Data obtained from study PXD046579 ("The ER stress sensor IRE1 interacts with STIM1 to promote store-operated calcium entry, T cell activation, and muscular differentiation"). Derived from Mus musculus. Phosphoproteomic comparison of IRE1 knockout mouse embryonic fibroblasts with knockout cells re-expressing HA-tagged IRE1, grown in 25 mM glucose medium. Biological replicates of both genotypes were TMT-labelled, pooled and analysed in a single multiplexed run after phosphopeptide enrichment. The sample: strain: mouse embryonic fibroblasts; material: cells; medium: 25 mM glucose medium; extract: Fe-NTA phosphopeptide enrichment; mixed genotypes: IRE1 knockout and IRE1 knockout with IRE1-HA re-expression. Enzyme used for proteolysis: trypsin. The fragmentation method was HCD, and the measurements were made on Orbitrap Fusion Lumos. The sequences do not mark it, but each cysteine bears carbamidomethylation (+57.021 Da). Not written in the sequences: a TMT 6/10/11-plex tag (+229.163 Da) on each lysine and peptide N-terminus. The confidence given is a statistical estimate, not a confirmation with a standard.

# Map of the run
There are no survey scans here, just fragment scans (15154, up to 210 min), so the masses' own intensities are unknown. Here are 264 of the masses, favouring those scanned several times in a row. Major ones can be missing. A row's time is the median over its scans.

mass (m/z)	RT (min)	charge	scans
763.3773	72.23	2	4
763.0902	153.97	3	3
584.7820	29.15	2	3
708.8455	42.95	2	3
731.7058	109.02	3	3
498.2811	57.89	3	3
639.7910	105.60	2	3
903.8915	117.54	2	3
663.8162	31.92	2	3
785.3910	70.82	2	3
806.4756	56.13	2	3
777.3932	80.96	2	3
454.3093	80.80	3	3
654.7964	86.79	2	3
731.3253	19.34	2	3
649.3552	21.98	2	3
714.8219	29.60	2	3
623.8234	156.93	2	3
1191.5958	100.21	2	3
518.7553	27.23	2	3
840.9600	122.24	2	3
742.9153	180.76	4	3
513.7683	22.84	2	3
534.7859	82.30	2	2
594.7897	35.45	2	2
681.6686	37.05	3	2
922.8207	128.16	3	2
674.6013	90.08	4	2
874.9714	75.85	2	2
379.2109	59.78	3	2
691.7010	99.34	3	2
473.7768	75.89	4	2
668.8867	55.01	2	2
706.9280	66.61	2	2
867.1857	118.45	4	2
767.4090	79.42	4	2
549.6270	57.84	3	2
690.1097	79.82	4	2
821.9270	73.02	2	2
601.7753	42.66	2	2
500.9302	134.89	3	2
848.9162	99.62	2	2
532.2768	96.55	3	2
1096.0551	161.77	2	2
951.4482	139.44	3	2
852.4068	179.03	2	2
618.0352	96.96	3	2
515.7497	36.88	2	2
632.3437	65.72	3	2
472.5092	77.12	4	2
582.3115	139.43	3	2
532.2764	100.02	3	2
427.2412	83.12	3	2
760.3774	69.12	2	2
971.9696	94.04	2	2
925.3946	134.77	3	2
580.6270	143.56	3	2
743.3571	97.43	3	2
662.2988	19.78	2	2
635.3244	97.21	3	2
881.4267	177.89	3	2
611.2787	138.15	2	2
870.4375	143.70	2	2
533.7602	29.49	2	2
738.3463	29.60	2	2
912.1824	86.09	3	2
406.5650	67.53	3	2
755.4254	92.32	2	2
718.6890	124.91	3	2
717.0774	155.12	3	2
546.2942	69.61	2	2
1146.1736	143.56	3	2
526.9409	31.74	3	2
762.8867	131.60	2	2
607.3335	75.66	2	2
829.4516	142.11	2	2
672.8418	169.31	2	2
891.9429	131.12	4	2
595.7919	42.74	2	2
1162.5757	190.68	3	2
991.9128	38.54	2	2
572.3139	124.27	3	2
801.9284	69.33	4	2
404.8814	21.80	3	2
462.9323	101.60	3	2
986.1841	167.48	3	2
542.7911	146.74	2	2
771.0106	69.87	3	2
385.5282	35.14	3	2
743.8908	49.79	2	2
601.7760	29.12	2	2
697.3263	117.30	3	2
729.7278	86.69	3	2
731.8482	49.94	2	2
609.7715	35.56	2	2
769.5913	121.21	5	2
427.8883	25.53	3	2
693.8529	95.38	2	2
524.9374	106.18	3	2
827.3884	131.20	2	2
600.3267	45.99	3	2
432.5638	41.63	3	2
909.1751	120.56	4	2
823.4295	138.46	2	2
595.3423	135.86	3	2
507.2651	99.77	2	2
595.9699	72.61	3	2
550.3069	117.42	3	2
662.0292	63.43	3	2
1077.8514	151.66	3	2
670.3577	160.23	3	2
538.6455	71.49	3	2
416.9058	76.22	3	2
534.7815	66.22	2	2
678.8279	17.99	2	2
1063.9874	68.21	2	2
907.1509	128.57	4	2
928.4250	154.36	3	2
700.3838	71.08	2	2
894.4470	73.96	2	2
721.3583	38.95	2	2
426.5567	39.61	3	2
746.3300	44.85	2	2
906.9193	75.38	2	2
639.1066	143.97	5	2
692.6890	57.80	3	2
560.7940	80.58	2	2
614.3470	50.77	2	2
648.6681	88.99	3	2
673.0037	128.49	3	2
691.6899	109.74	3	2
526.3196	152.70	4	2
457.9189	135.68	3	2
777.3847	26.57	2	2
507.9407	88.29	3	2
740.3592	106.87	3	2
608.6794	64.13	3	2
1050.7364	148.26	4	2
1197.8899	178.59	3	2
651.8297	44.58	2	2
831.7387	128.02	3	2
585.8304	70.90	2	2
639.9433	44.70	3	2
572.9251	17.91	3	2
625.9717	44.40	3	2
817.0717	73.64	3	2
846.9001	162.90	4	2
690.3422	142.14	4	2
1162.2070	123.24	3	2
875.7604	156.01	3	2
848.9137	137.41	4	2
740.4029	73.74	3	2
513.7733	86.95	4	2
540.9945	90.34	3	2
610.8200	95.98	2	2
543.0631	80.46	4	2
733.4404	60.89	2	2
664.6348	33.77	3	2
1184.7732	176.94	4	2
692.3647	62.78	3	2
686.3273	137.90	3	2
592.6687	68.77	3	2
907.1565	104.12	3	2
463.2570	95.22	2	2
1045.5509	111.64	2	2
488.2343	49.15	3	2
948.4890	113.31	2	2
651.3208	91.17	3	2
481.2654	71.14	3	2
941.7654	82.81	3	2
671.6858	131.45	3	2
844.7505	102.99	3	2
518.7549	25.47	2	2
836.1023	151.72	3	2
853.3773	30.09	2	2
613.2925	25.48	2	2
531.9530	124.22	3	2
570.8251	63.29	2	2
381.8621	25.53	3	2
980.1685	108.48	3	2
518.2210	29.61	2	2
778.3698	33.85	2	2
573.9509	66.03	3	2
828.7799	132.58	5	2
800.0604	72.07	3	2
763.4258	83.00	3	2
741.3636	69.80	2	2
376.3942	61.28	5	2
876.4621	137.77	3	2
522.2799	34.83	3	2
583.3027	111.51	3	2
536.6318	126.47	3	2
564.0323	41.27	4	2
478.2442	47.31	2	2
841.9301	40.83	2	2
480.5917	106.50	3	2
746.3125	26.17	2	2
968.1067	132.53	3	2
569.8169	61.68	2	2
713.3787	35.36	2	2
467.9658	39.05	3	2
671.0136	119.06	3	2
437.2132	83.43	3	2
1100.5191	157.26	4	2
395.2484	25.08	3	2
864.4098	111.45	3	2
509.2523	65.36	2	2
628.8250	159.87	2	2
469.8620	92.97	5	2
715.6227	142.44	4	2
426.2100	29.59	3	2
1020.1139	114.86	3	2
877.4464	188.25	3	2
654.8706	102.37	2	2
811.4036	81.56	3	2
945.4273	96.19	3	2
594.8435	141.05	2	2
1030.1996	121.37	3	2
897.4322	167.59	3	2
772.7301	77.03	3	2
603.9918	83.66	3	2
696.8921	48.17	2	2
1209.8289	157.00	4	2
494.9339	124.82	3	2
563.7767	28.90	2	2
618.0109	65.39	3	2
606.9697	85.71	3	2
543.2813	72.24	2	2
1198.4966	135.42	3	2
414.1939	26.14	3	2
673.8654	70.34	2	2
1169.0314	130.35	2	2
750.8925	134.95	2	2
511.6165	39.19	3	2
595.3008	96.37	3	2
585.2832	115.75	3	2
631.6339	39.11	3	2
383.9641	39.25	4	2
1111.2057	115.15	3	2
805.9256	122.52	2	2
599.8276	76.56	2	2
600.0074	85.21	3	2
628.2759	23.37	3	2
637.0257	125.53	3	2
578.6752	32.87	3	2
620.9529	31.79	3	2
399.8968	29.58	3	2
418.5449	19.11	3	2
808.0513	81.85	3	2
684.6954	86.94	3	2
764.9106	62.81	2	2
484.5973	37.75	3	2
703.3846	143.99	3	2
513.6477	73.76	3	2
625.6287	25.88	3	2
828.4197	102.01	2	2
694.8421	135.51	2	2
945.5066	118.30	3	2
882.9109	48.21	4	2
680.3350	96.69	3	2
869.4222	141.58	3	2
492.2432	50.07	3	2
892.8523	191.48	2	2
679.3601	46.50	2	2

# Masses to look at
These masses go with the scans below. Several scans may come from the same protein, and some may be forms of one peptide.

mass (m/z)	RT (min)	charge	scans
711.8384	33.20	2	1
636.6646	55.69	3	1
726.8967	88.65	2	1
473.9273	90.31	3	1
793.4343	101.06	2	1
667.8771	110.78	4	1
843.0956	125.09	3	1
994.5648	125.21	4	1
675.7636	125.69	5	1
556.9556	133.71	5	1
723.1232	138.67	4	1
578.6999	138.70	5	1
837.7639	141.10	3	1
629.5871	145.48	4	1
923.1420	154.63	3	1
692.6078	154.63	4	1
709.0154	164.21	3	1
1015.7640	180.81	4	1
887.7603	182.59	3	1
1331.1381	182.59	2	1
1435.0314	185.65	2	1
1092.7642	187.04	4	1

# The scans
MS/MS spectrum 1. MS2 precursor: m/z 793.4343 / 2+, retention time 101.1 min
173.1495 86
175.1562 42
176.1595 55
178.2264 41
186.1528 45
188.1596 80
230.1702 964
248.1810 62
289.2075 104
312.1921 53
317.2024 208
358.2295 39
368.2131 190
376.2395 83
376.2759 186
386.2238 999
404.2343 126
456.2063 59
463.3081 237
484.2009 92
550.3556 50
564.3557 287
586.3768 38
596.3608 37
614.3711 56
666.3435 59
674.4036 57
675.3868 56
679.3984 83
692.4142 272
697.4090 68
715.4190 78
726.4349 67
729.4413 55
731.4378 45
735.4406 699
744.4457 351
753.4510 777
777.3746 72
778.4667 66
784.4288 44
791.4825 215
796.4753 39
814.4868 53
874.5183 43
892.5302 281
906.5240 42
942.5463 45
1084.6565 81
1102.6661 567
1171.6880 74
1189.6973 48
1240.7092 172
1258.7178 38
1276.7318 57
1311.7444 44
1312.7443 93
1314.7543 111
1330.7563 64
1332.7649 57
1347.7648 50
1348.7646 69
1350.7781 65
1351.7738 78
Possible peptides:
  SS[+79.9663]PITVQTSK (0.98)
From: Integrator complex subunit 12 (Ints12, Q9D168)
Fragment matches: y1 376.2759, y2 463.3081, y3 564.3557, y4 692.4142, y5 791.4825, y6 892.5302, y8 1102.6661, b1 317.2024, b2 484.2009, y4-H2O 674.4036, y4-NH3 675.3868, y6-H2O 874.5183, y8-H2O 1084.6565, y9-H3PO4 1171.6880, b2-H3PO4 386.2238, b4-H3PO4 596.3608, b5-H3PO4 697.4090, b5-H2O 777.3746, b6-H3PO4 796.4753, a1 289.2075, a2 456.2063, parent-H3PO4 2+ 744.4457, parent-H2O 2+ 784.4288, PIT internal 312.1921, cleaved tag 230.1702

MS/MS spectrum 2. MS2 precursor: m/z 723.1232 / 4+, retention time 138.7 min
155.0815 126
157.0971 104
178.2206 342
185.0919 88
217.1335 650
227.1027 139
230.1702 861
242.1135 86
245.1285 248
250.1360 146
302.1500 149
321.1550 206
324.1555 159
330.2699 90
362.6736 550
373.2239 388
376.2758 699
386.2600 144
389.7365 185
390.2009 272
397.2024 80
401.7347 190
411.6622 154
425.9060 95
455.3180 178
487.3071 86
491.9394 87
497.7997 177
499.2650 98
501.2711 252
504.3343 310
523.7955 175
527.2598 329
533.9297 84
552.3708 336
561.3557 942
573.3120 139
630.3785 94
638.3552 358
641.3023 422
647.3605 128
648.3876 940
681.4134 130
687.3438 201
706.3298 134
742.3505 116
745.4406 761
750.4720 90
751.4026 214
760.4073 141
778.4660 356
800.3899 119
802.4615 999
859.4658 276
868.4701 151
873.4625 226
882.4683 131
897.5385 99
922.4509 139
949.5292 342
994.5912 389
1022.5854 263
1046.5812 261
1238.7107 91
Possible peptides:
  CHNT[+79.9663]PPKPEPFPFGPSGQK (0.99)
From: Phosphorylated adapter RNA export protein (Phax, Q9JJT9)
Fragment matches: y1 376.2758, y2 504.3343, y3 561.3557, y4 648.3876, y5 745.4406, y5 2+ 373.2239, y6 802.4615, y6 2+ 401.7347, y7 949.5292, y8 1046.5812, y8 2+ 523.7955, b1 390.2009, b2 527.2598, b3 641.3023, b3 2+ 321.1550, b4 2+ 411.6622, b7 2+ 687.3438, b9 2+ 800.3899, b9 3+ 533.9297, b11 2+ 922.4509, y2-NH3 487.3071, y4-H2O 630.3785, b4-H3PO4 2+ 362.6736, b7-H3PO4 2+ 638.3552, b9-H3PO4 2+ 751.4026, b11-H3PO4 2+ 873.4625, a2 499.2650, GP internal 155.0815, PS-CO internal 157.0971, PS internal 185.0919, PF-CO internal 217.1335, PE internal 227.1027, GPS internal 242.1135, PF internal 245.1285, PFG internal 302.1500, PEP internal 324.1555, PK internal 455.3180, PPK internal 552.3708, PKPE internal 681.4134, PPKPE internal 778.4660, cleaved tag 230.1702

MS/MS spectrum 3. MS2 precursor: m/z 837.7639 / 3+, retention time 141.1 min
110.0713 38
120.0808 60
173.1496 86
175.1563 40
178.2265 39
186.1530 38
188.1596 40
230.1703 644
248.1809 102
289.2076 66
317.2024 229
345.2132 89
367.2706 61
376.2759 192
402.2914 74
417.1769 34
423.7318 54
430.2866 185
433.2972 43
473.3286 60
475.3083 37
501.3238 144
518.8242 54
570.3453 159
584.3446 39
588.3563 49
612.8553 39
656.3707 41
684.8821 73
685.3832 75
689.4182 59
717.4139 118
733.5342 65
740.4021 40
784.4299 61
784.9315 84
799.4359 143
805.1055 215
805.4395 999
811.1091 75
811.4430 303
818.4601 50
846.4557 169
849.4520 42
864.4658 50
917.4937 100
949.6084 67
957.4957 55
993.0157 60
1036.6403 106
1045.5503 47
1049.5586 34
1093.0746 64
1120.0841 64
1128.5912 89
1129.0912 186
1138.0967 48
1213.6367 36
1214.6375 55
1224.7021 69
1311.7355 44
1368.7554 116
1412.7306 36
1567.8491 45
Possible peptides:
  SLAS[+79.9663]FEAQGSGMSSEKK (0.99)
From: Protein ITPRID2 (Itprid2, Q922B9)
Fragment matches: y1 376.2759, y2 733.5342, y2 2+ 367.2706, y4 949.6084, y4 2+ 475.3083, y5 1036.6403, y5 2+ 518.8242, y6 2+ 584.3446, y7 1224.7021, y7 2+ 612.8553, y8 1311.7355, y8 2+ 656.3707, y9 1368.7554, y9 2+ 684.8821, y11 1567.8491, y11 2+ 784.4299, b1 317.2024, b2 430.2866, b3 501.3238, y10-NH3 2+ 740.4021, b4-H3PO4 570.3453, b5-H3PO4 717.4139, b6-H3PO4 846.4557, b7-H3PO4 917.4937, b8-H3PO4 1045.5503, a1 289.2076, a2 402.2914, a3 473.3286, parent-H3PO4 3+ 805.1055, Imm-F 120.0808, cleaved tag 230.1703, y9 2+ M+1 685.3832, y11 2+ M+1 784.9315

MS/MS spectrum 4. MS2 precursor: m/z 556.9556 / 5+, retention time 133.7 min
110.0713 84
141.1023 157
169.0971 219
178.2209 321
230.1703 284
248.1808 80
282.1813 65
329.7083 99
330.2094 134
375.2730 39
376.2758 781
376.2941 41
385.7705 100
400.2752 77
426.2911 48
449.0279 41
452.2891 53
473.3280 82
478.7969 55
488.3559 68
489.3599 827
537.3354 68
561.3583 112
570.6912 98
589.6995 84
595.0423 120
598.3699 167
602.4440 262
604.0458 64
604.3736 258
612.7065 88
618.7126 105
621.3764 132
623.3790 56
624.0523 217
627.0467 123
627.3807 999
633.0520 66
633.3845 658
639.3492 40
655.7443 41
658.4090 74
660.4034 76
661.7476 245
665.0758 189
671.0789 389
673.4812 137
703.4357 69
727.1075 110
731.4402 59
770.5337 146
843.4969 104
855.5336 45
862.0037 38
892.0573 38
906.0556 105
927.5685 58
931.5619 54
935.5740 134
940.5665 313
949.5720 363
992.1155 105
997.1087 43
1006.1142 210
Possible peptides:
  VAHPIRPKPPSATSIPAILK (0.99)
From: Pre-mRNA-processing factor 19 (Prpf19, Q99KP6)
Fragment matches: y1 376.2758, y2 489.3599, y3 602.4440, y4 673.4812, y5 770.5337, y5 2+ 385.7705, b2 400.2752, b3 537.3354, b6 2+ 452.2891, b12 2+ 855.5336, b12 3+ 570.6912, b13 2+ 906.0556, b13 3+ 604.3736, b14 2+ 949.5720, b14 3+ 633.3845, b15 2+ 1006.1142, b15 3+ 671.0789, b16 3+ 703.4357, b17 3+ 727.1075, b14-H2O 2+ 940.5665, b15-H2O 2+ 997.1087, PA-CO internal 141.1023, PA internal 169.0971, IPA internal 282.1813, Imm-H 110.0713, cleaved tag 230.1703

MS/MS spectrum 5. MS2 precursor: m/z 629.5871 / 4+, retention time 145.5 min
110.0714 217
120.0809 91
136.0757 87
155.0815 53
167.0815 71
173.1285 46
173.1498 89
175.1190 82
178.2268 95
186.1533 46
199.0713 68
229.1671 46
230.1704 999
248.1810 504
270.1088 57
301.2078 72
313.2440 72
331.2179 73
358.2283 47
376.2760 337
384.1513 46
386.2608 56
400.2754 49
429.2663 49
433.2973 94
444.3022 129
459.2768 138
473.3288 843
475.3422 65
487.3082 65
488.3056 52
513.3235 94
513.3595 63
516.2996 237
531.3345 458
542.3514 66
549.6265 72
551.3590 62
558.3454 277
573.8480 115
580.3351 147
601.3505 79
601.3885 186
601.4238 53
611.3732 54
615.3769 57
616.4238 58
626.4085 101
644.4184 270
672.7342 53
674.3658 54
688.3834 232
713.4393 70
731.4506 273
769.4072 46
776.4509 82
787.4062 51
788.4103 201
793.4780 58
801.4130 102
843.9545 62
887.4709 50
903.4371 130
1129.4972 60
Possible peptides:
  TLSISLS[+79.9663]EDGGGGKSDPK (0.98)
From: Protein ITPRID2 (Itprid2, Q922B9)
Fragment matches: y1 376.2760, y2 473.3288, y7 2+ 573.8480, y10 2+ 688.3834, b1 331.2179, b2 444.3022, b3 531.3345, b4 644.4184, b5 731.4506, y13-H3PO4 2+ 843.9545, y14-H3PO4 2+ 887.4709, b3-H2O 513.3235, b4-H2O 626.4085, b5-H2O 713.4393, a4 616.4238, cleaved tag 230.1704

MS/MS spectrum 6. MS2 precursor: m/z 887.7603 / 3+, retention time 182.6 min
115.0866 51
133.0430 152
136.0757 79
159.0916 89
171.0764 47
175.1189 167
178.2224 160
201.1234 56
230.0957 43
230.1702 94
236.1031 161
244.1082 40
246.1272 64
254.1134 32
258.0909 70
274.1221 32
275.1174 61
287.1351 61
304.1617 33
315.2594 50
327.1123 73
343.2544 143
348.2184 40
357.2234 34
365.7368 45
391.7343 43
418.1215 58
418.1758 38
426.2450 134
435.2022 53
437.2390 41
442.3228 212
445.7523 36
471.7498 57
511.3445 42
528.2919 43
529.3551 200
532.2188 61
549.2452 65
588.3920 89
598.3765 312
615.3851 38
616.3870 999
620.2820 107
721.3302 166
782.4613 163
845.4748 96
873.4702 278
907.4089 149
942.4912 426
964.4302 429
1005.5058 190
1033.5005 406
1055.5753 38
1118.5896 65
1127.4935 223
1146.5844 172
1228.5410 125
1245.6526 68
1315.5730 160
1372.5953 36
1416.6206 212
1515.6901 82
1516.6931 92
Possible peptides:
  LVSSPCCIVTSTYGWTANMER (0.99)
From: Heat shock protein HSP 90-beta (Hsp90ab1, P11499)
Fragment matches: y1 175.1189, y2 304.1617, y3 435.2022, y4 549.2452, y5 620.2820, y6 721.3302, y7 907.4089, y8 964.4302, y9 1127.4935, y10 1228.5410, y11 1315.5730, y12 1416.6206, y13 1515.6901, b1 343.2544, b2 442.3228, b3 529.3551, b4 616.3870, b6 873.4702, b7 1033.5005, b8 1146.5844, b9 1245.6526, y2-NH3 287.1351, y3-NH3 418.1758, y4-NH3 532.2188, b3-H2O 511.3445, b4-H2O 598.3765, a1 315.2594, a4 588.3920, a6 845.4748, a7 1005.5058, a8 1118.5896, VT internal 201.1234, PC-CO internal 230.0957, GW internal 244.1082, CI-CO internal 246.1272, PC internal 258.0909, CI internal 274.1221, PCC internal 418.1215, Imm-C(cam) 133.0430, Imm-Y 136.0757, Imm-W 159.0916, cleaved tag 230.1702, y13 M+1 1516.6931

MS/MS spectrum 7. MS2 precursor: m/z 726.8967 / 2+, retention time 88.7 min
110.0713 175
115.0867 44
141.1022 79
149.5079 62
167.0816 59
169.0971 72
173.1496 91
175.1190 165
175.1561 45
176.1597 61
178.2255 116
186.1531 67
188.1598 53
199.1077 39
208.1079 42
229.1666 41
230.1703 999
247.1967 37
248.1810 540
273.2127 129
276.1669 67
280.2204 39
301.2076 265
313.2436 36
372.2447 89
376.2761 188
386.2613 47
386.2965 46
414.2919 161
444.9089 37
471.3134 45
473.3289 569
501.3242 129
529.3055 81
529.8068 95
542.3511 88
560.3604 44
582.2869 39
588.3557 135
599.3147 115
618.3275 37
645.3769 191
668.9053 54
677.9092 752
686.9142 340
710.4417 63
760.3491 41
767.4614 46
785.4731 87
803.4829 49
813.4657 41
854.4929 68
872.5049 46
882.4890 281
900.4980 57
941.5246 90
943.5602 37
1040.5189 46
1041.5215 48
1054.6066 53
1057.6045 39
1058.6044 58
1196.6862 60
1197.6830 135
Possible peptides:
  ALSSGPAS[+79.9663]PK (0.99)
From: Cryptochrome-2 (Cry2, Q9R194)
Fragment matches: y1 376.2761, y2 473.3289, b1 301.2076, b2 414.2919, b3 501.3242, b4 588.3557, b5 645.3769, b7 813.4657, y3-H3PO4 542.3511, y5-H3PO4 710.4417, y6-H3PO4 767.4614, y7-H3PO4 854.4929, y8-H3PO4 941.5246, y9-H3PO4 1054.6066, b8-H3PO4 882.4890, a1 273.2127, a2 386.2965, a4 560.3604, a7 785.4731, parent-H3PO4 2+ 677.9092, PA-CO internal 141.1022, PA internal 169.0971, cleaved tag 230.1703

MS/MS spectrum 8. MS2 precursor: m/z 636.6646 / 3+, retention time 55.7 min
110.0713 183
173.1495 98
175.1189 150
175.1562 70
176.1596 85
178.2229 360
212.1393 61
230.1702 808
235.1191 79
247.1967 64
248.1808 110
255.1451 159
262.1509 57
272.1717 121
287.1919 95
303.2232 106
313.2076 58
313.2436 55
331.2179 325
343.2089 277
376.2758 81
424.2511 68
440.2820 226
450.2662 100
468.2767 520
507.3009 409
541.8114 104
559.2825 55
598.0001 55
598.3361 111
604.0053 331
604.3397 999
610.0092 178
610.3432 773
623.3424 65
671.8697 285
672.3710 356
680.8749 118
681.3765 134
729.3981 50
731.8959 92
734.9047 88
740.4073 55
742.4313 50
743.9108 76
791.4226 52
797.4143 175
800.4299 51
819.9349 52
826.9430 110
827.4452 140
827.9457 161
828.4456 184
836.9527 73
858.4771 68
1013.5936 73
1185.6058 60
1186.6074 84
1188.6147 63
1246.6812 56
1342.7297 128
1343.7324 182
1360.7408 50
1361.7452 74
Possible peptides:
  THPYS[+79.9663]PKSEAPR (0.99)
From: Upstream stimulatory factor 1 (Usf1, Q61069)
Fragment matches: y1 175.1189, y2 272.1717, y3 343.2089, y5 559.2825, y7 1013.5936, y7 2+ 507.3009, b1 331.2179, b2 468.2767, y2-NH3 255.1451, y8-H3PO4 2+ 541.8114, y9-H3PO4 2+ 623.3424, y10-H3PO4 1342.7297, y10-H3PO4 2+ 671.8697, b2-H2O 450.2662, b5-H3PO4 797.4143, a1 303.2232, a2 440.2820, parent-H3PO4 3+ 604.0053, PKSEA internal 742.4313, Imm-H 110.0713, cleaved tag 230.1702, y10-H3PO4 2+ M+1 672.3710, y10-H3PO4 M+1 1343.7324

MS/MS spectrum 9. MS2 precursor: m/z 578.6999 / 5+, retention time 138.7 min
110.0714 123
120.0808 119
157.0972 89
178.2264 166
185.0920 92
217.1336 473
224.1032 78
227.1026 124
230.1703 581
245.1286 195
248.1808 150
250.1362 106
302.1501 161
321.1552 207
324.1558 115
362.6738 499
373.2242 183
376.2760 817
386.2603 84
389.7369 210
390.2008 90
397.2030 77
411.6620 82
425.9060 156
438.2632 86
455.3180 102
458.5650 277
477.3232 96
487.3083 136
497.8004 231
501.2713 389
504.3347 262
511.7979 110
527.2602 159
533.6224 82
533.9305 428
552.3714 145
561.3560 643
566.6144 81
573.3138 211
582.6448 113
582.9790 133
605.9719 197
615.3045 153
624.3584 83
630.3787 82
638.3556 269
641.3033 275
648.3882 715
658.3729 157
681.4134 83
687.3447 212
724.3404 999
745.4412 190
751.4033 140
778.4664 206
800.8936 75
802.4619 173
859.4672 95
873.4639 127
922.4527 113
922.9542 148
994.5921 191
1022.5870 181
The same neutral mass as scan 2, at another charge and at about the same time. The peaks in common include that scan's b11 2+, y1, y2, y3, y4, y5, y5 2+ and y6.
Possible peptides:
  CHNT[+79.9663]PPKPEPFPFGPSGQK (0.99)
From: Phosphorylated adapter RNA export protein (Phax, Q9JJT9)
Fragment matches: y1 376.2760, y2 504.3347, y3 561.3560, y4 648.3882, y5 745.4412, y5 2+ 373.2242, y6 802.4619, b1 390.2008, b2 527.2602, b3 641.3033, b3 2+ 321.1552, b4 2+ 411.6620, b7 2+ 687.3447, b7 3+ 458.5650, b9 3+ 533.9305, b11 2+ 922.4527, b11 3+ 615.3045, y2-NH3 487.3083, y4-H2O 630.3787, b4-H3PO4 724.3404, b4-H3PO4 2+ 362.6738, b7-H3PO4 2+ 638.3556, b9-H3PO4 2+ 751.4033, b11-H3PO4 2+ 873.4639, PS-CO internal 157.0972, PS internal 185.0920, PF-CO internal 217.1336, PE internal 227.1026, PF internal 245.1286, PFG internal 302.1501, PEP internal 324.1558, PK internal 455.3180, PPK internal 552.3714, PKPE internal 681.4134, PPKPE internal 778.4664, Imm-H 110.0714, Imm-F 120.0808, cleaved tag 230.1703, b11 2+ M+1 922.9542

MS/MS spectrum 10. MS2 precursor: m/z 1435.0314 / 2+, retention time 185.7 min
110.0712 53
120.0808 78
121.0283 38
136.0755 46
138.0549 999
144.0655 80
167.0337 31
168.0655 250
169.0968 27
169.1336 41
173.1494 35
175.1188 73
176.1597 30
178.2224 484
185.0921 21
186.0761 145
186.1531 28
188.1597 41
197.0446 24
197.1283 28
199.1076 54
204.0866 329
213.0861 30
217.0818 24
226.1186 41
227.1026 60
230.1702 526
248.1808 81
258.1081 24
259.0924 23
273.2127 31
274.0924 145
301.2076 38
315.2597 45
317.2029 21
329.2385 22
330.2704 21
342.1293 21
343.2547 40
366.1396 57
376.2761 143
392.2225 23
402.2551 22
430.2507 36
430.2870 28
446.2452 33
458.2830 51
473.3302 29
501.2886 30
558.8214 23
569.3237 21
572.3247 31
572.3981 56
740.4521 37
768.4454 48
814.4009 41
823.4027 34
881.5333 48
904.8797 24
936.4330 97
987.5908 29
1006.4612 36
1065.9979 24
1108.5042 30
Possible peptides: no reliable match

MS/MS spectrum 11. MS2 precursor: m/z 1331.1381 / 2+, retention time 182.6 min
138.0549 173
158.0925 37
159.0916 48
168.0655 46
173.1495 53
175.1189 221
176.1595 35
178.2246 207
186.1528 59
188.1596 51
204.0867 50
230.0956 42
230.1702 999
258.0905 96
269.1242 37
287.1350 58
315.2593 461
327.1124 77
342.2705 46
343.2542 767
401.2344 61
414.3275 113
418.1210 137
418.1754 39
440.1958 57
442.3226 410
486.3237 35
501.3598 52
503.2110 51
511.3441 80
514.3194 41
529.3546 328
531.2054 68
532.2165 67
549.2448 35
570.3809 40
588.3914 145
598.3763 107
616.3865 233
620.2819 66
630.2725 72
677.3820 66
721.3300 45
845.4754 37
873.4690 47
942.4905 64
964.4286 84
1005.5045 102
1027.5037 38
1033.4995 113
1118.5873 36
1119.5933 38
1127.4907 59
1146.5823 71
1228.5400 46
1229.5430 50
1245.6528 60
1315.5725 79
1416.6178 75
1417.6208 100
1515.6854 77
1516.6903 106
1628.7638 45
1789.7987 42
The same neutral mass as scan 6, in a different charge state and at about the same time. Shared peaks include scan 6's y5, y6, y8, y9, y10, y11, y12 and y13.
Possible peptides:
  LVSSPCCIVTSTYGWTANMER (0.99)
From: Heat shock protein HSP 90-beta (Hsp90ab1, P11499)
Fragment matches: y1 175.1189, y4 549.2448, y5 620.2819, y6 721.3300, y8 964.4286, y9 1127.4907, y10 1228.5400, y11 1315.5725, y12 1416.6178, y13 1515.6854, y14 1628.7638, b1 343.2542, b2 442.3226, b3 529.3546, b4 616.3865, b6 873.4690, b7 1033.4995, b8 1146.5823, b9 1245.6528, y1-NH3 158.0925, y2-NH3 287.1350, y3-NH3 418.1754, y4-NH3 532.2165, b3-H2O 511.3441, b4-H2O 598.3763, a1 315.2593, a2 414.3275, a3 501.3598, a4 588.3914, a6 845.4754, a7 1005.5045, a8 1118.5873, PC-CO internal 230.0956, PC internal 258.0905, PCC internal 418.1210, PCCI internal 531.2054, PCCIV internal 630.2725, Imm-W 159.0916, cleaved tag 230.1702, a8 M+1 1119.5933, y10 M+1 1229.5430, y12 M+1 1417.6208, y13 M+1 1516.6903

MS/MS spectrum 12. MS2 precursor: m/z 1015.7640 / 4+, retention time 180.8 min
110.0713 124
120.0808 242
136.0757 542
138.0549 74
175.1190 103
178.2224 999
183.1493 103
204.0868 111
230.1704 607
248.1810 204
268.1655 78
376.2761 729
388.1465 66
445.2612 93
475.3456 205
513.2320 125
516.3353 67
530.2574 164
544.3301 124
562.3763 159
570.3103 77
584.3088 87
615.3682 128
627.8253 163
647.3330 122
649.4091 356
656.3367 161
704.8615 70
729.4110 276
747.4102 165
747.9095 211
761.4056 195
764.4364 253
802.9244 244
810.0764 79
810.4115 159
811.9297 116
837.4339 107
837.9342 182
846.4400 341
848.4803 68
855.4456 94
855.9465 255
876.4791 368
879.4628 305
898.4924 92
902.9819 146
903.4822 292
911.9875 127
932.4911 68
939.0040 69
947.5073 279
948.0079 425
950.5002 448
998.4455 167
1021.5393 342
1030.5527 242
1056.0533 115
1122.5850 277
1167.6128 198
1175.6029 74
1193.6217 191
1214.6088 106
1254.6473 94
Possible peptides:
  TNVANFPGHSGPITSIAFSENGYYLATAADDSSVK (0.99)
From: Pre-mRNA-processing factor 19 (Prpf19, Q99KP6)
Fragment matches: y1 376.2761, y2 475.3456, y3 562.3763, y4 649.4091, y5 764.4364, y6 879.4628, y7 950.5002, y8 1021.5393, y9 1122.5850, y10 1193.6217, b2 445.2612, b3 544.3301, b4 615.3682, b5 729.4110, b6 876.4791, b8 1030.5527, b9 1167.6128, b9 2+ 584.3088, b10 1254.6473, b10 2+ 627.8253, b11 2+ 656.3367, b12 2+ 704.8615, b13 2+ 761.4056, b14 2+ 811.9297, b15 2+ 855.4456, b16 2+ 911.9875, b17 2+ 947.5073, b22 2+ 1214.6088, y5-NH3 747.4102, y7-H2O 932.4911, y10-H2O 1175.6029, b11-H2O 2+ 647.3330, b14-H2O 2+ 802.9244, b15-H2O 2+ 846.4400, b16-H2O 2+ 902.9819, b16-NH3 2+ 903.4822, a3 516.3353, a6 848.4803, GPI internal 268.1655, SENG internal 388.1465, Imm-H 110.0713, Imm-F 120.0808, Imm-Y 136.0757, cleaved tag 230.1704, b17 2+ M+1 948.0079

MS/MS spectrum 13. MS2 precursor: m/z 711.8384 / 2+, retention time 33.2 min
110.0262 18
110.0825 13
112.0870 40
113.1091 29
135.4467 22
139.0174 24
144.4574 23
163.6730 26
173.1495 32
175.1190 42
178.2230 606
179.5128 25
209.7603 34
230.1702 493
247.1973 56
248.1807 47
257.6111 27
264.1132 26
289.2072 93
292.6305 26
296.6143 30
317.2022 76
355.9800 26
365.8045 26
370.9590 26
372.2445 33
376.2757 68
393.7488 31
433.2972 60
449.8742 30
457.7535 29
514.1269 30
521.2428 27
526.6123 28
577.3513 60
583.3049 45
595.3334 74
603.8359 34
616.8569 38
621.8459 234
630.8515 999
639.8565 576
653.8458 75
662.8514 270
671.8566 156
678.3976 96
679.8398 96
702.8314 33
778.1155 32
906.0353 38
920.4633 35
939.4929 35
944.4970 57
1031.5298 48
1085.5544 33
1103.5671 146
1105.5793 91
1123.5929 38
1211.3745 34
Possible peptides:
  SM[+15.9949]NS[+79.9663]TGSGK (0.85)
  anything else (0.15)
From: Protein ITPRID2 (Itprid2, Q922B9)
Fragment matches: y1 376.2757, y2 433.2972, y4 577.3513, y5 678.3976, b1 317.2022, a1 289.2072, parent-H3PO4 2+ 662.8514, parent-CH4SO 2+ 679.8398, parent-H2O 2+ 702.8314, cleaved tag 230.1702

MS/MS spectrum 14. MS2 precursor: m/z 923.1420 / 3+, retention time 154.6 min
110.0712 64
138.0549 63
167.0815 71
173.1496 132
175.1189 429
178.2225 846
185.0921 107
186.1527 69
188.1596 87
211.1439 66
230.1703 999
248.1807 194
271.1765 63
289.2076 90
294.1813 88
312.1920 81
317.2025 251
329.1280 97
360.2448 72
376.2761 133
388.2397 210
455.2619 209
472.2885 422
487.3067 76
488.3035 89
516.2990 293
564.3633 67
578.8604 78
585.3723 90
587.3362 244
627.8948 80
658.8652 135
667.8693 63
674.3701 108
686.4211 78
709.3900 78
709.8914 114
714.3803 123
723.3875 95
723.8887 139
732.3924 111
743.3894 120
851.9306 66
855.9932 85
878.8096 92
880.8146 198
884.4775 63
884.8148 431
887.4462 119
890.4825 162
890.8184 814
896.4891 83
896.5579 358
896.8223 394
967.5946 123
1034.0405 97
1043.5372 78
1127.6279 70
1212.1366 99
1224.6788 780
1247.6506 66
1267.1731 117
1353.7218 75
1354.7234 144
Possible peptides:
  SAQASS[+79.9663]SEKEPCAPLTIPSIR (0.75)
  SAQASSS[+79.9663]EKEPCAPLTIPSIR (0.20)
  SAQAS[+79.9663]SSEKEPCAPLTIPSIR (0.05)
Too few site-determining ions to place the modification firmly.
From: Protein ITPRID2 (Itprid2, Q922B9)
Fragment matches for the leading candidate: y1 175.1189, y4 472.2885, y5 585.3723, y6 686.4211, y8 896.5579, y9 967.5946, y10 1127.6279, y11 1224.6788, y12 1353.7218, y13 2+ 855.9932, b1 317.2025, b2 388.2397, b3 516.2990, b4 587.3362, b5 674.3701, y2-NH3 271.1765, y4-NH3 455.2619, b6-H3PO4 743.3894, b9-H3PO4 2+ 658.8652, b10-H3PO4 2+ 723.3875, b12-H3PO4 2+ 851.9306, b13-H3PO4 2+ 887.4462, a1 289.2076, a2 360.2448, a3 488.3035, parent-H3PO4 3+ 890.4825, PS-H2O internal 167.0815, PS internal 185.0921, PL internal 211.1439, PLT-H2O internal 294.1813, PLT internal 312.1920, PCA internal 329.1280, EK internal 487.3067, cleaved tag 230.1703, b10-H3PO4 2+ M+1 723.8887

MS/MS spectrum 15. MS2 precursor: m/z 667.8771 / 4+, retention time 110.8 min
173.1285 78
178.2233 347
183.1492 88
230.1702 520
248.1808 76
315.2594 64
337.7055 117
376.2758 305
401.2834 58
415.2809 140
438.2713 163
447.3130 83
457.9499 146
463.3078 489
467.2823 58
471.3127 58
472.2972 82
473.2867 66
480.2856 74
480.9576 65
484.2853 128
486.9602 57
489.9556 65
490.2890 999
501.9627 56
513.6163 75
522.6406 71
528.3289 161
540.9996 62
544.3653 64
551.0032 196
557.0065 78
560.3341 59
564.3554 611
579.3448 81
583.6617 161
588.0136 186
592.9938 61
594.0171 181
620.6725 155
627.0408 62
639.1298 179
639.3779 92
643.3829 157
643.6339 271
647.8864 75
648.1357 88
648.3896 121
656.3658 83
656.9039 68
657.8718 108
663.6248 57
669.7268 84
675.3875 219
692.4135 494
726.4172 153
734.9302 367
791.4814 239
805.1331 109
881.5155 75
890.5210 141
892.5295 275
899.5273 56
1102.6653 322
Relative to scan 1, this peptide measures about 1082.63 Da heavier. Shared peaks include scan 1's y1, y2, y3, y4, y5, y6 and y8.
Possible peptides:
  LEKPETRSS[+79.9663]PITVQTSK (0.85)
  LEKPETRS[+79.9663]SPITVQTSK (0.10)
Too few site-determining ions to place the modification firmly.
From: Integrator complex subunit 12 (Ints12, Q9D168)
Fragment matches for the leading candidate: y1 376.2758, y2 463.3078, y3 564.3554, y4 692.4135, y5 791.4814, y6 892.5295, y8 1102.6653, b2 472.2972, b3 2+ 415.2809, b5 2+ 528.3289, b7 2+ 656.9039, b7 3+ 438.2713, b8 3+ 467.2823, b11 3+ 592.9938, y4-NH3 675.3875, y4-H2O 2+ 337.7055, b7-NH3 2+ 648.3896, b9-H3PO4 2+ 734.9302, b12-H3PO4 2+ 890.5210, a1 315.2594, parent-H3PO4 4+ 643.3829, parent-NH3 4+ 663.6248, cleaved tag 230.1702, parent-H3PO4 4+ M+1 643.6339

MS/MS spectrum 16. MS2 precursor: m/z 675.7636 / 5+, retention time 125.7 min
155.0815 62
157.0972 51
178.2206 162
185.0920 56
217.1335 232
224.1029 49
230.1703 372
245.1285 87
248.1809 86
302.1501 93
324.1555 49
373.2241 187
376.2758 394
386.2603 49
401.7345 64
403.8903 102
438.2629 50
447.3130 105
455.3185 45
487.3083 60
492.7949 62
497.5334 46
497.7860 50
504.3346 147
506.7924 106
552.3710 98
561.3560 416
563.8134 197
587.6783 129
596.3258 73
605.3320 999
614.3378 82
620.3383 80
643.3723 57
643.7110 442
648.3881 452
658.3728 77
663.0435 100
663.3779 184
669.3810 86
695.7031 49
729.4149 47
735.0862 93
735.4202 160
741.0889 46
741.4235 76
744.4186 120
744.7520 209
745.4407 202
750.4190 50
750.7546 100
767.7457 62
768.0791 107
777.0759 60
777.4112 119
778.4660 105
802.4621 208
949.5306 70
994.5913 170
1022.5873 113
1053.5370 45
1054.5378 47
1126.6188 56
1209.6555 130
Against scan 2, this peptide measures about 485.32 Da heavier. Shared peaks include scan 2's y2, y3, y4, y5, y5 2+, y6, y6 2+ and y7. Shifted by that mass, divided by the ion's charge: that scan's b3 to 1126.6188 (b5 here), b3 2+ to 563.8134 (b5 2+ here), b9 3+ to 695.7031 (b11 3+ here).
Possible peptides:
  QKCHNT[+79.9663]PPKPEPFPFGPSGQK (0.99)
From: Phosphorylated adapter RNA export protein (Phax, Q9JJT9)
Fragment matches: y1 376.2758, y2 504.3346, y3 561.3560, y4 648.3881, y5 745.4407, y5 2+ 373.2241, y6 802.4621, y6 2+ 401.7345, y7 949.5306, b3 2+ 438.2629, b4 2+ 506.7924, b5 1126.6188, b5 2+ 563.8134, b9 3+ 620.3383, b11 3+ 695.7031, b13 3+ 777.0759, y2-NH3 487.3083, b4-H2O 2+ 497.7860, b6-H3PO4 1209.6555, b6-H3PO4 2+ 605.3320, GP internal 155.0815, PS-CO internal 157.0972, PS internal 185.0920, PF-CO internal 217.1335, PF internal 245.1285, PFG internal 302.1501, PEP internal 324.1555, PK internal 455.3185, PPK internal 552.3710, PPKPE internal 778.4660, cleaved tag 230.1703, b13 3+ M+1 777.4112

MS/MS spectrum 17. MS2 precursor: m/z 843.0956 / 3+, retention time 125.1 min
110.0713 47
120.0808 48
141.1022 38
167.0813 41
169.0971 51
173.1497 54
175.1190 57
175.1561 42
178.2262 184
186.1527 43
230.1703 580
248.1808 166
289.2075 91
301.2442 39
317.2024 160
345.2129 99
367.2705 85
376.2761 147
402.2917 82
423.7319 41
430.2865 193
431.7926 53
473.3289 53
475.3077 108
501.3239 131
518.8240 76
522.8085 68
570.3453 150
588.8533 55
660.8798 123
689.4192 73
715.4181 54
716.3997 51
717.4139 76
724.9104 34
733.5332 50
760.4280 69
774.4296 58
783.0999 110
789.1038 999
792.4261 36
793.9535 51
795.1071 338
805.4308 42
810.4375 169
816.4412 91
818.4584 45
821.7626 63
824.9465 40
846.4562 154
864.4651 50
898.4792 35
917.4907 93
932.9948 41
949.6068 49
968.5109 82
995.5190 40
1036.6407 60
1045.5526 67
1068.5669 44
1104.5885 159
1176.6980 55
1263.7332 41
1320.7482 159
Compared with scan 3, the neutral mass is about 16.00 Da heavier. Recurring here: that scan's b3, y1, y2, y2 2+, y4, y4 2+, y5 and y5 2+. Moved by the same mass, divided by the ion's charge: that scan's y11 2+ to 792.4261.
Possible peptides:
  SLAS[+79.9663]FEAQGSGM[+15.9949]SSEKK (0.99)
From: Protein ITPRID2 (Itprid2, Q922B9)
Fragment matches: y1 376.2761, y2 733.5332, y2 2+ 367.2705, y3 2+ 431.7926, y4 949.6068, y4 2+ 475.3077, y5 1036.6407, y5 2+ 518.8240, y11 2+ 792.4261, b1 317.2024, b2 430.2865, b3 501.3239, y7-CH4SO 1176.6980, y8-CH4SO 1263.7332, y9-CH4SO 1320.7482, y11-CH4SO 2+ 760.4280, b4-H3PO4 570.3453, b5-H3PO4 717.4139, b6-H3PO4 846.4562, b7-H3PO4 917.4907, b8-H3PO4 1045.5526, a1 289.2075, a2 402.2917, a3 473.3289, parent-H3PO4 3+ 810.4375, parent-CH4SO 3+ 821.7626, Imm-F 120.0808, cleaved tag 230.1703

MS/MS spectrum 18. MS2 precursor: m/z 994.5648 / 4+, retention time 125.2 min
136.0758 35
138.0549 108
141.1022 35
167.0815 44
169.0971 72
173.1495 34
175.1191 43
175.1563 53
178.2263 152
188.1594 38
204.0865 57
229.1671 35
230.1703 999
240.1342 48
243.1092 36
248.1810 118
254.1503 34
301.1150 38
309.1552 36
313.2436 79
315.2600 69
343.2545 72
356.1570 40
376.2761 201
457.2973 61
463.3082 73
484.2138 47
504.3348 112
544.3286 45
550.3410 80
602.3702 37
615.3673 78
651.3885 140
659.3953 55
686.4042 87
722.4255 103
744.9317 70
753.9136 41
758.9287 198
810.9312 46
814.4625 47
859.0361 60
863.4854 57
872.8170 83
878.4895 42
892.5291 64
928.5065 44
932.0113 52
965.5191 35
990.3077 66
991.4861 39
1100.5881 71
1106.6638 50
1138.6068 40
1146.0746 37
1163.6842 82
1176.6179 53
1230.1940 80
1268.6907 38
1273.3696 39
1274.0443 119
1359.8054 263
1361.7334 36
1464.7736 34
Possible peptides:
  LNSAAQNSSGKPAASSSNQKPVGLTGLATSSK (0.99)
From: Integrator complex subunit 12 (Ints12, Q9D168)
Fragment matches: y1 376.2761, y2 463.3082, y3 550.3410, y4 651.3885, y5 722.4255, y7 892.5291, y9 1106.6638, y10 1163.6842, y12 1359.8054, y13 2+ 859.0361, y21 2+ 1230.1940, b1 343.2545, b2 457.2973, b3 544.3286, b4 615.3673, b5 686.4042, b6 814.4625, b7 928.5065, b11 2+ 758.9287, b14 2+ 878.4895, b16 2+ 965.5191, b20 3+ 872.8170, a1 315.2600, parent-NH3 4+ 990.3077, PA-CO internal 141.1022, PA internal 169.0971, PAA internal 240.1342, QN internal 243.1092, PVG internal 254.1503, cleaved tag 230.1703

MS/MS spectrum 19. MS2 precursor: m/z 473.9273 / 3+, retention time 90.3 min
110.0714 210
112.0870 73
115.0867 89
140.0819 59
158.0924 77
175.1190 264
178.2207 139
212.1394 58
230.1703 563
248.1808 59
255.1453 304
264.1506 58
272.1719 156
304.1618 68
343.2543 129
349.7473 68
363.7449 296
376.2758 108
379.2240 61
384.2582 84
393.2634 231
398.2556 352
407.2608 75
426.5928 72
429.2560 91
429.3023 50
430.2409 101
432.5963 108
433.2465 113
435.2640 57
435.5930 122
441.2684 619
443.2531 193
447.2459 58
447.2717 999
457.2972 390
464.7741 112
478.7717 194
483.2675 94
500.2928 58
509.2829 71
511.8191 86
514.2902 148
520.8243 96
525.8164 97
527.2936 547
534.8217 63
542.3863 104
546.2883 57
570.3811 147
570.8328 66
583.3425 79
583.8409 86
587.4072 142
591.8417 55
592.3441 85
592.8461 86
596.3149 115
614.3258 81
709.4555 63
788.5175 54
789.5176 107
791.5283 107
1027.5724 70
Possible peptides:
  LNLRS[+79.9663]PGTPR (0.99)
From: DIS3-like exonuclease 2 (Dis3l2, Q8CI75)
Fragment matches: y1 175.1190, y2 272.1719, y4 430.2409, y5 527.2936, y5 2+ 264.1506, b1 343.2543, b2 457.2972, b3 570.3811, b4 2+ 363.7449, b5 2+ 447.2459, y1-NH3 158.0924, y2-NH3 255.1453, y5-H2O 509.2829, y6-H3PO4 596.3149, b4-NH3 709.4555, b5-H3PO4 2+ 398.2556, b8-H3PO4 2+ 525.8164, b9-H2O 2+ 614.3258, a2 429.3023, a3 542.3863, parent-H3PO4 3+ 441.2684, Imm-R-NH3 112.0870, cleaved tag 230.1703

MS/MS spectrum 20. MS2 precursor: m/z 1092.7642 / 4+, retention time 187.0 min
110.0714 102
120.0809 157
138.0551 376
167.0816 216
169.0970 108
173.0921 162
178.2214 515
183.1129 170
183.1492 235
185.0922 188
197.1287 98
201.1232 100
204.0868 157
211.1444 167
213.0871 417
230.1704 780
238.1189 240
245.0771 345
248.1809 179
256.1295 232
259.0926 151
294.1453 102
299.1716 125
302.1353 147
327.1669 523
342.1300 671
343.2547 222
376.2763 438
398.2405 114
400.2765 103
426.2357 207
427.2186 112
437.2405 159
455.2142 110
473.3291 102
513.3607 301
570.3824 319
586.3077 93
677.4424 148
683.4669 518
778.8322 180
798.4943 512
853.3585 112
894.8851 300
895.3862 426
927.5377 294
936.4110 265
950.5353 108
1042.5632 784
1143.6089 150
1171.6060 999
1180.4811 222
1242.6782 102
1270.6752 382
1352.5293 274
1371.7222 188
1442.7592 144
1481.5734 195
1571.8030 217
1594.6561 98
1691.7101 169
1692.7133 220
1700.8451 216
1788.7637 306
Possible peptides:
  LGLGIDEDEVTAEEPSAAVPDEIPPLEGDEDASRMEEVD (0.98)
From: Heat shock protein HSP 90-beta (Hsp90ab1, P11499)
Fragment matches: y8 936.4110, y10 1180.4811, y12 1352.5293, y13 1481.5734, y14 1594.6561, y15 1691.7101, y16 1788.7637, y16 2+ 894.8851, b1 343.2547, b2 400.2765, b3 513.3607, b4 570.3824, b5 683.4669, b6 798.4943, b7 927.5377, b8 1042.5632, b9 1171.6060, b10 1270.6752, b11 1371.7222, b12 1442.7592, b13 1571.8030, b14 1700.8451, a9 1143.6089, a10 1242.6782, PS-H2O internal 167.0816, TA internal 173.0921, VT-H2O internal 183.1129, IP-CO internal 183.1492, PS internal 185.0922, VP internal 197.1287, VT internal 201.1232, IP internal 211.1444, PD internal 213.0871, PSA-H2O internal 238.1189, DE internal 245.0771, PSA internal 256.1295, EE internal 259.0926, TAE internal 302.1353, PSAA internal 327.1669, PDE internal 342.1300, PSAAV internal 426.2357, EIPP internal 437.2405, PDEI internal 455.2142, cleaved tag 230.1704, y16 2+ M+1 895.3862, y15 M+1 1692.7133

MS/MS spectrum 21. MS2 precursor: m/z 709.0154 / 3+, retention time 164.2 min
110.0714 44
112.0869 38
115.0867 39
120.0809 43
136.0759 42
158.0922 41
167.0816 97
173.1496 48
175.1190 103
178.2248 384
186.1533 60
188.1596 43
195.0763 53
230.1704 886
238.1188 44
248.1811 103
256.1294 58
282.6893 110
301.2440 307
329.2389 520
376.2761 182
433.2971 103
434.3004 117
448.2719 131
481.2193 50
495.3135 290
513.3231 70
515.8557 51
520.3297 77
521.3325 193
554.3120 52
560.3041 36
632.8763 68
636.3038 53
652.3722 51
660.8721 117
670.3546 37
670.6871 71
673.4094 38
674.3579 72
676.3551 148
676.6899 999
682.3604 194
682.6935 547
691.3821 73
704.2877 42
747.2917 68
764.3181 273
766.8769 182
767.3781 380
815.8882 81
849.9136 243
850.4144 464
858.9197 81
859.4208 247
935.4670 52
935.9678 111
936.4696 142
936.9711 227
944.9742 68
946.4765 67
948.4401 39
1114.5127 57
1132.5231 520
Possible peptides:
  VPS[+79.9663]PFRPSALPGMCGSR (0.90)
From: Protein ITPRID2 (Itprid2, Q922B9)
Fragment matches: y1 175.1190, y7 764.3181, y9 948.4401, y11 1132.5231, y14 2+ 766.8769, b1 329.2389, y1-NH3 158.0922, y7-NH3 747.2917, y11-H2O 1114.5127, y12-NH3 2+ 636.3038, y16-H3PO4 2+ 849.9136, b3-H3PO4 495.3135, b6-H3PO4 2+ 448.2719, a1 301.2440, parent-H3PO4 3+ 676.3551, PSA-H2O internal 238.1188, PSA internal 256.1294, Imm-R-NH3 112.0869, Imm-F 120.0809, cleaved tag 230.1704, y16-H3PO4 2+ M+1 850.4144

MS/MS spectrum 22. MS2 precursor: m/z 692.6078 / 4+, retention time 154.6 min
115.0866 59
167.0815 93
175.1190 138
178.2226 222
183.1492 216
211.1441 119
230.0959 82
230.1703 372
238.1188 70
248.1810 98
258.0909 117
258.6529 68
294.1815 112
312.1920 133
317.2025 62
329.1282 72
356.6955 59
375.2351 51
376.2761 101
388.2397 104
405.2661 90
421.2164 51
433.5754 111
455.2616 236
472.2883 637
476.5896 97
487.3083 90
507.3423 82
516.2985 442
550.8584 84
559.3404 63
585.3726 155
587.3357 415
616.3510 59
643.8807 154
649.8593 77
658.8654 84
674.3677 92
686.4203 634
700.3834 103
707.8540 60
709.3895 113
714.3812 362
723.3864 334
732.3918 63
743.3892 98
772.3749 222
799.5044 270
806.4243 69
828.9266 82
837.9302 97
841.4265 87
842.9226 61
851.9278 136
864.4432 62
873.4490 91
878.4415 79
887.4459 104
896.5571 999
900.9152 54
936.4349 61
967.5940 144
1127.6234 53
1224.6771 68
Possible peptides:
  SAQASS[+79.9663]SEKEPCAPLTIPSIR (0.60)
  SAQASSS[+79.9663]EKEPCAPLTIPSIR (0.35)
Too few site-determining ions to place the modification firmly.
From: Protein ITPRID2 (Itprid2, Q922B9)
Fragment matches for the leading candidate: y1 175.1190, y3 375.2351, y4 472.2883, y5 585.3726, y6 686.4203, y7 799.5044, y8 896.5571, y9 967.5940, y10 1127.6234, y11 1224.6771, b1 317.2025, b2 388.2397, b3 516.2985, b4 587.3357, b5 674.3677, b9 2+ 707.8540, b10 2+ 772.3749, b12 2+ 900.9152, b13 2+ 936.4349, y4-NH3 455.2616, b6-H3PO4 743.3892, b9-H3PO4 2+ 658.8654, b10-H3PO4 2+ 723.3864, b12-H3PO4 2+ 851.9278, b13-H3PO4 2+ 887.4459, a4 559.3404, PL-CO internal 183.1492, PL internal 211.1441, PC-CO internal 230.0959, PC internal 258.0909, PLT-H2O internal 294.1815, PLT internal 312.1920, PCA internal 329.1282, EK internal 487.3083, EKE internal 616.3510, cleaved tag 230.1703

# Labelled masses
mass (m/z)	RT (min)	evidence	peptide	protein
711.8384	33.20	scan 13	SM[+15.9949]NS[+79.9663]TGSGK	Itprid2
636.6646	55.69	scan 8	THPYS[+79.9663]PKSEAPR	Usf1
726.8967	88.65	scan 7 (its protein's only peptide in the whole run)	ALSSGPAS[+79.9663]PK	Cry2 (rests on one peptide)
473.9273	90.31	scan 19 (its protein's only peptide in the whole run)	LNLRS[+79.9663]PGTPR	Dis3l2 (rests on one peptide)
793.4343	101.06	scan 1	SS[+79.9663]PITVQTSK	Ints12
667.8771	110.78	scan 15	LEKPETRSS[+79.9663]PITVQTSK (site uncertain)	Ints12
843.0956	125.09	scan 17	SLAS[+79.9663]FEAQGSGM[+15.9949]SSEKK	Itprid2
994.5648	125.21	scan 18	LNSAAQNSSGKPAASSSNQKPVGLTGLATSSK	Ints12
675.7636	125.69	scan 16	QKCHNT[+79.9663]PPKPEPFPFGPSGQK	Phax
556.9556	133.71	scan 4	VAHPIRPKPPSATSIPAILK	Prpf19
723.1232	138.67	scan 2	CHNT[+79.9663]PPKPEPFPFGPSGQK	Phax
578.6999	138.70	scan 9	CHNT[+79.9663]PPKPEPFPFGPSGQK	Phax
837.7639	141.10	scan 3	SLAS[+79.9663]FEAQGSGMSSEKK	Itprid2
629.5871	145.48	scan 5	TLSISLS[+79.9663]EDGGGGKSDPK	Itprid2
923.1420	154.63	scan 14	SAQASS[+79.9663]SEKEPCAPLTIPSIR (site uncertain)	Itprid2
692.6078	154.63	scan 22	SAQASS[+79.9663]SEKEPCAPLTIPSIR (site uncertain)	Itprid2
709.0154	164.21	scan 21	VPS[+79.9663]PFRPSALPGMCGSR	Itprid2
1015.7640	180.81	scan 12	TNVANFPGHSGPITSIAFSENGYYLATAADDSSVK	Prpf19
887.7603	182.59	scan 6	LVSSPCCIVTSTYGWTANMER	Hsp90ab1
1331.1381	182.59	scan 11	LVSSPCCIVTSTYGWTANMER	Hsp90ab1
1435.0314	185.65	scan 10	unlabelled	-
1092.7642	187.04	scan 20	LGLGIDEDEVTAEEPSAAVPDEIPPLEGDEDASRMEEVD	Hsp90ab1

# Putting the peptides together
- Scans 1, 15 and 18: 3 peptides of Integrator complex subunit 12 (Ints12, Q9D168). These scans cover residues 119-135 and 309-340 of its 461 residues.
- Scans 2, 9 and 16: 2 peptides of Phosphorylated adapter RNA export protein (Phax, Q9JJT9). These scans cover residues 75-95 of its 385 residues.
- Scans 3, 5, 13, 14, 17, 21 and 22: 5 peptides of Protein ITPRID2 (Itprid2, Q922B9). These scans cover residues 151-159, 324-341, 436-456, 664-680 and 1034-1050 of its 1252 residues.
- Scans 4 and 12: 2 peptides of Pre-mRNA-processing factor 19 (Prpf19, Q99KP6). These scans cover residues 57-76 and 383-417 of its 504 residues.
- Scans 6, 11 and 20: 2 peptides of Heat shock protein HSP 90-beta (Hsp90ab1, P11499). These scans cover residues 584-604 and 686-724 of its 724 residues.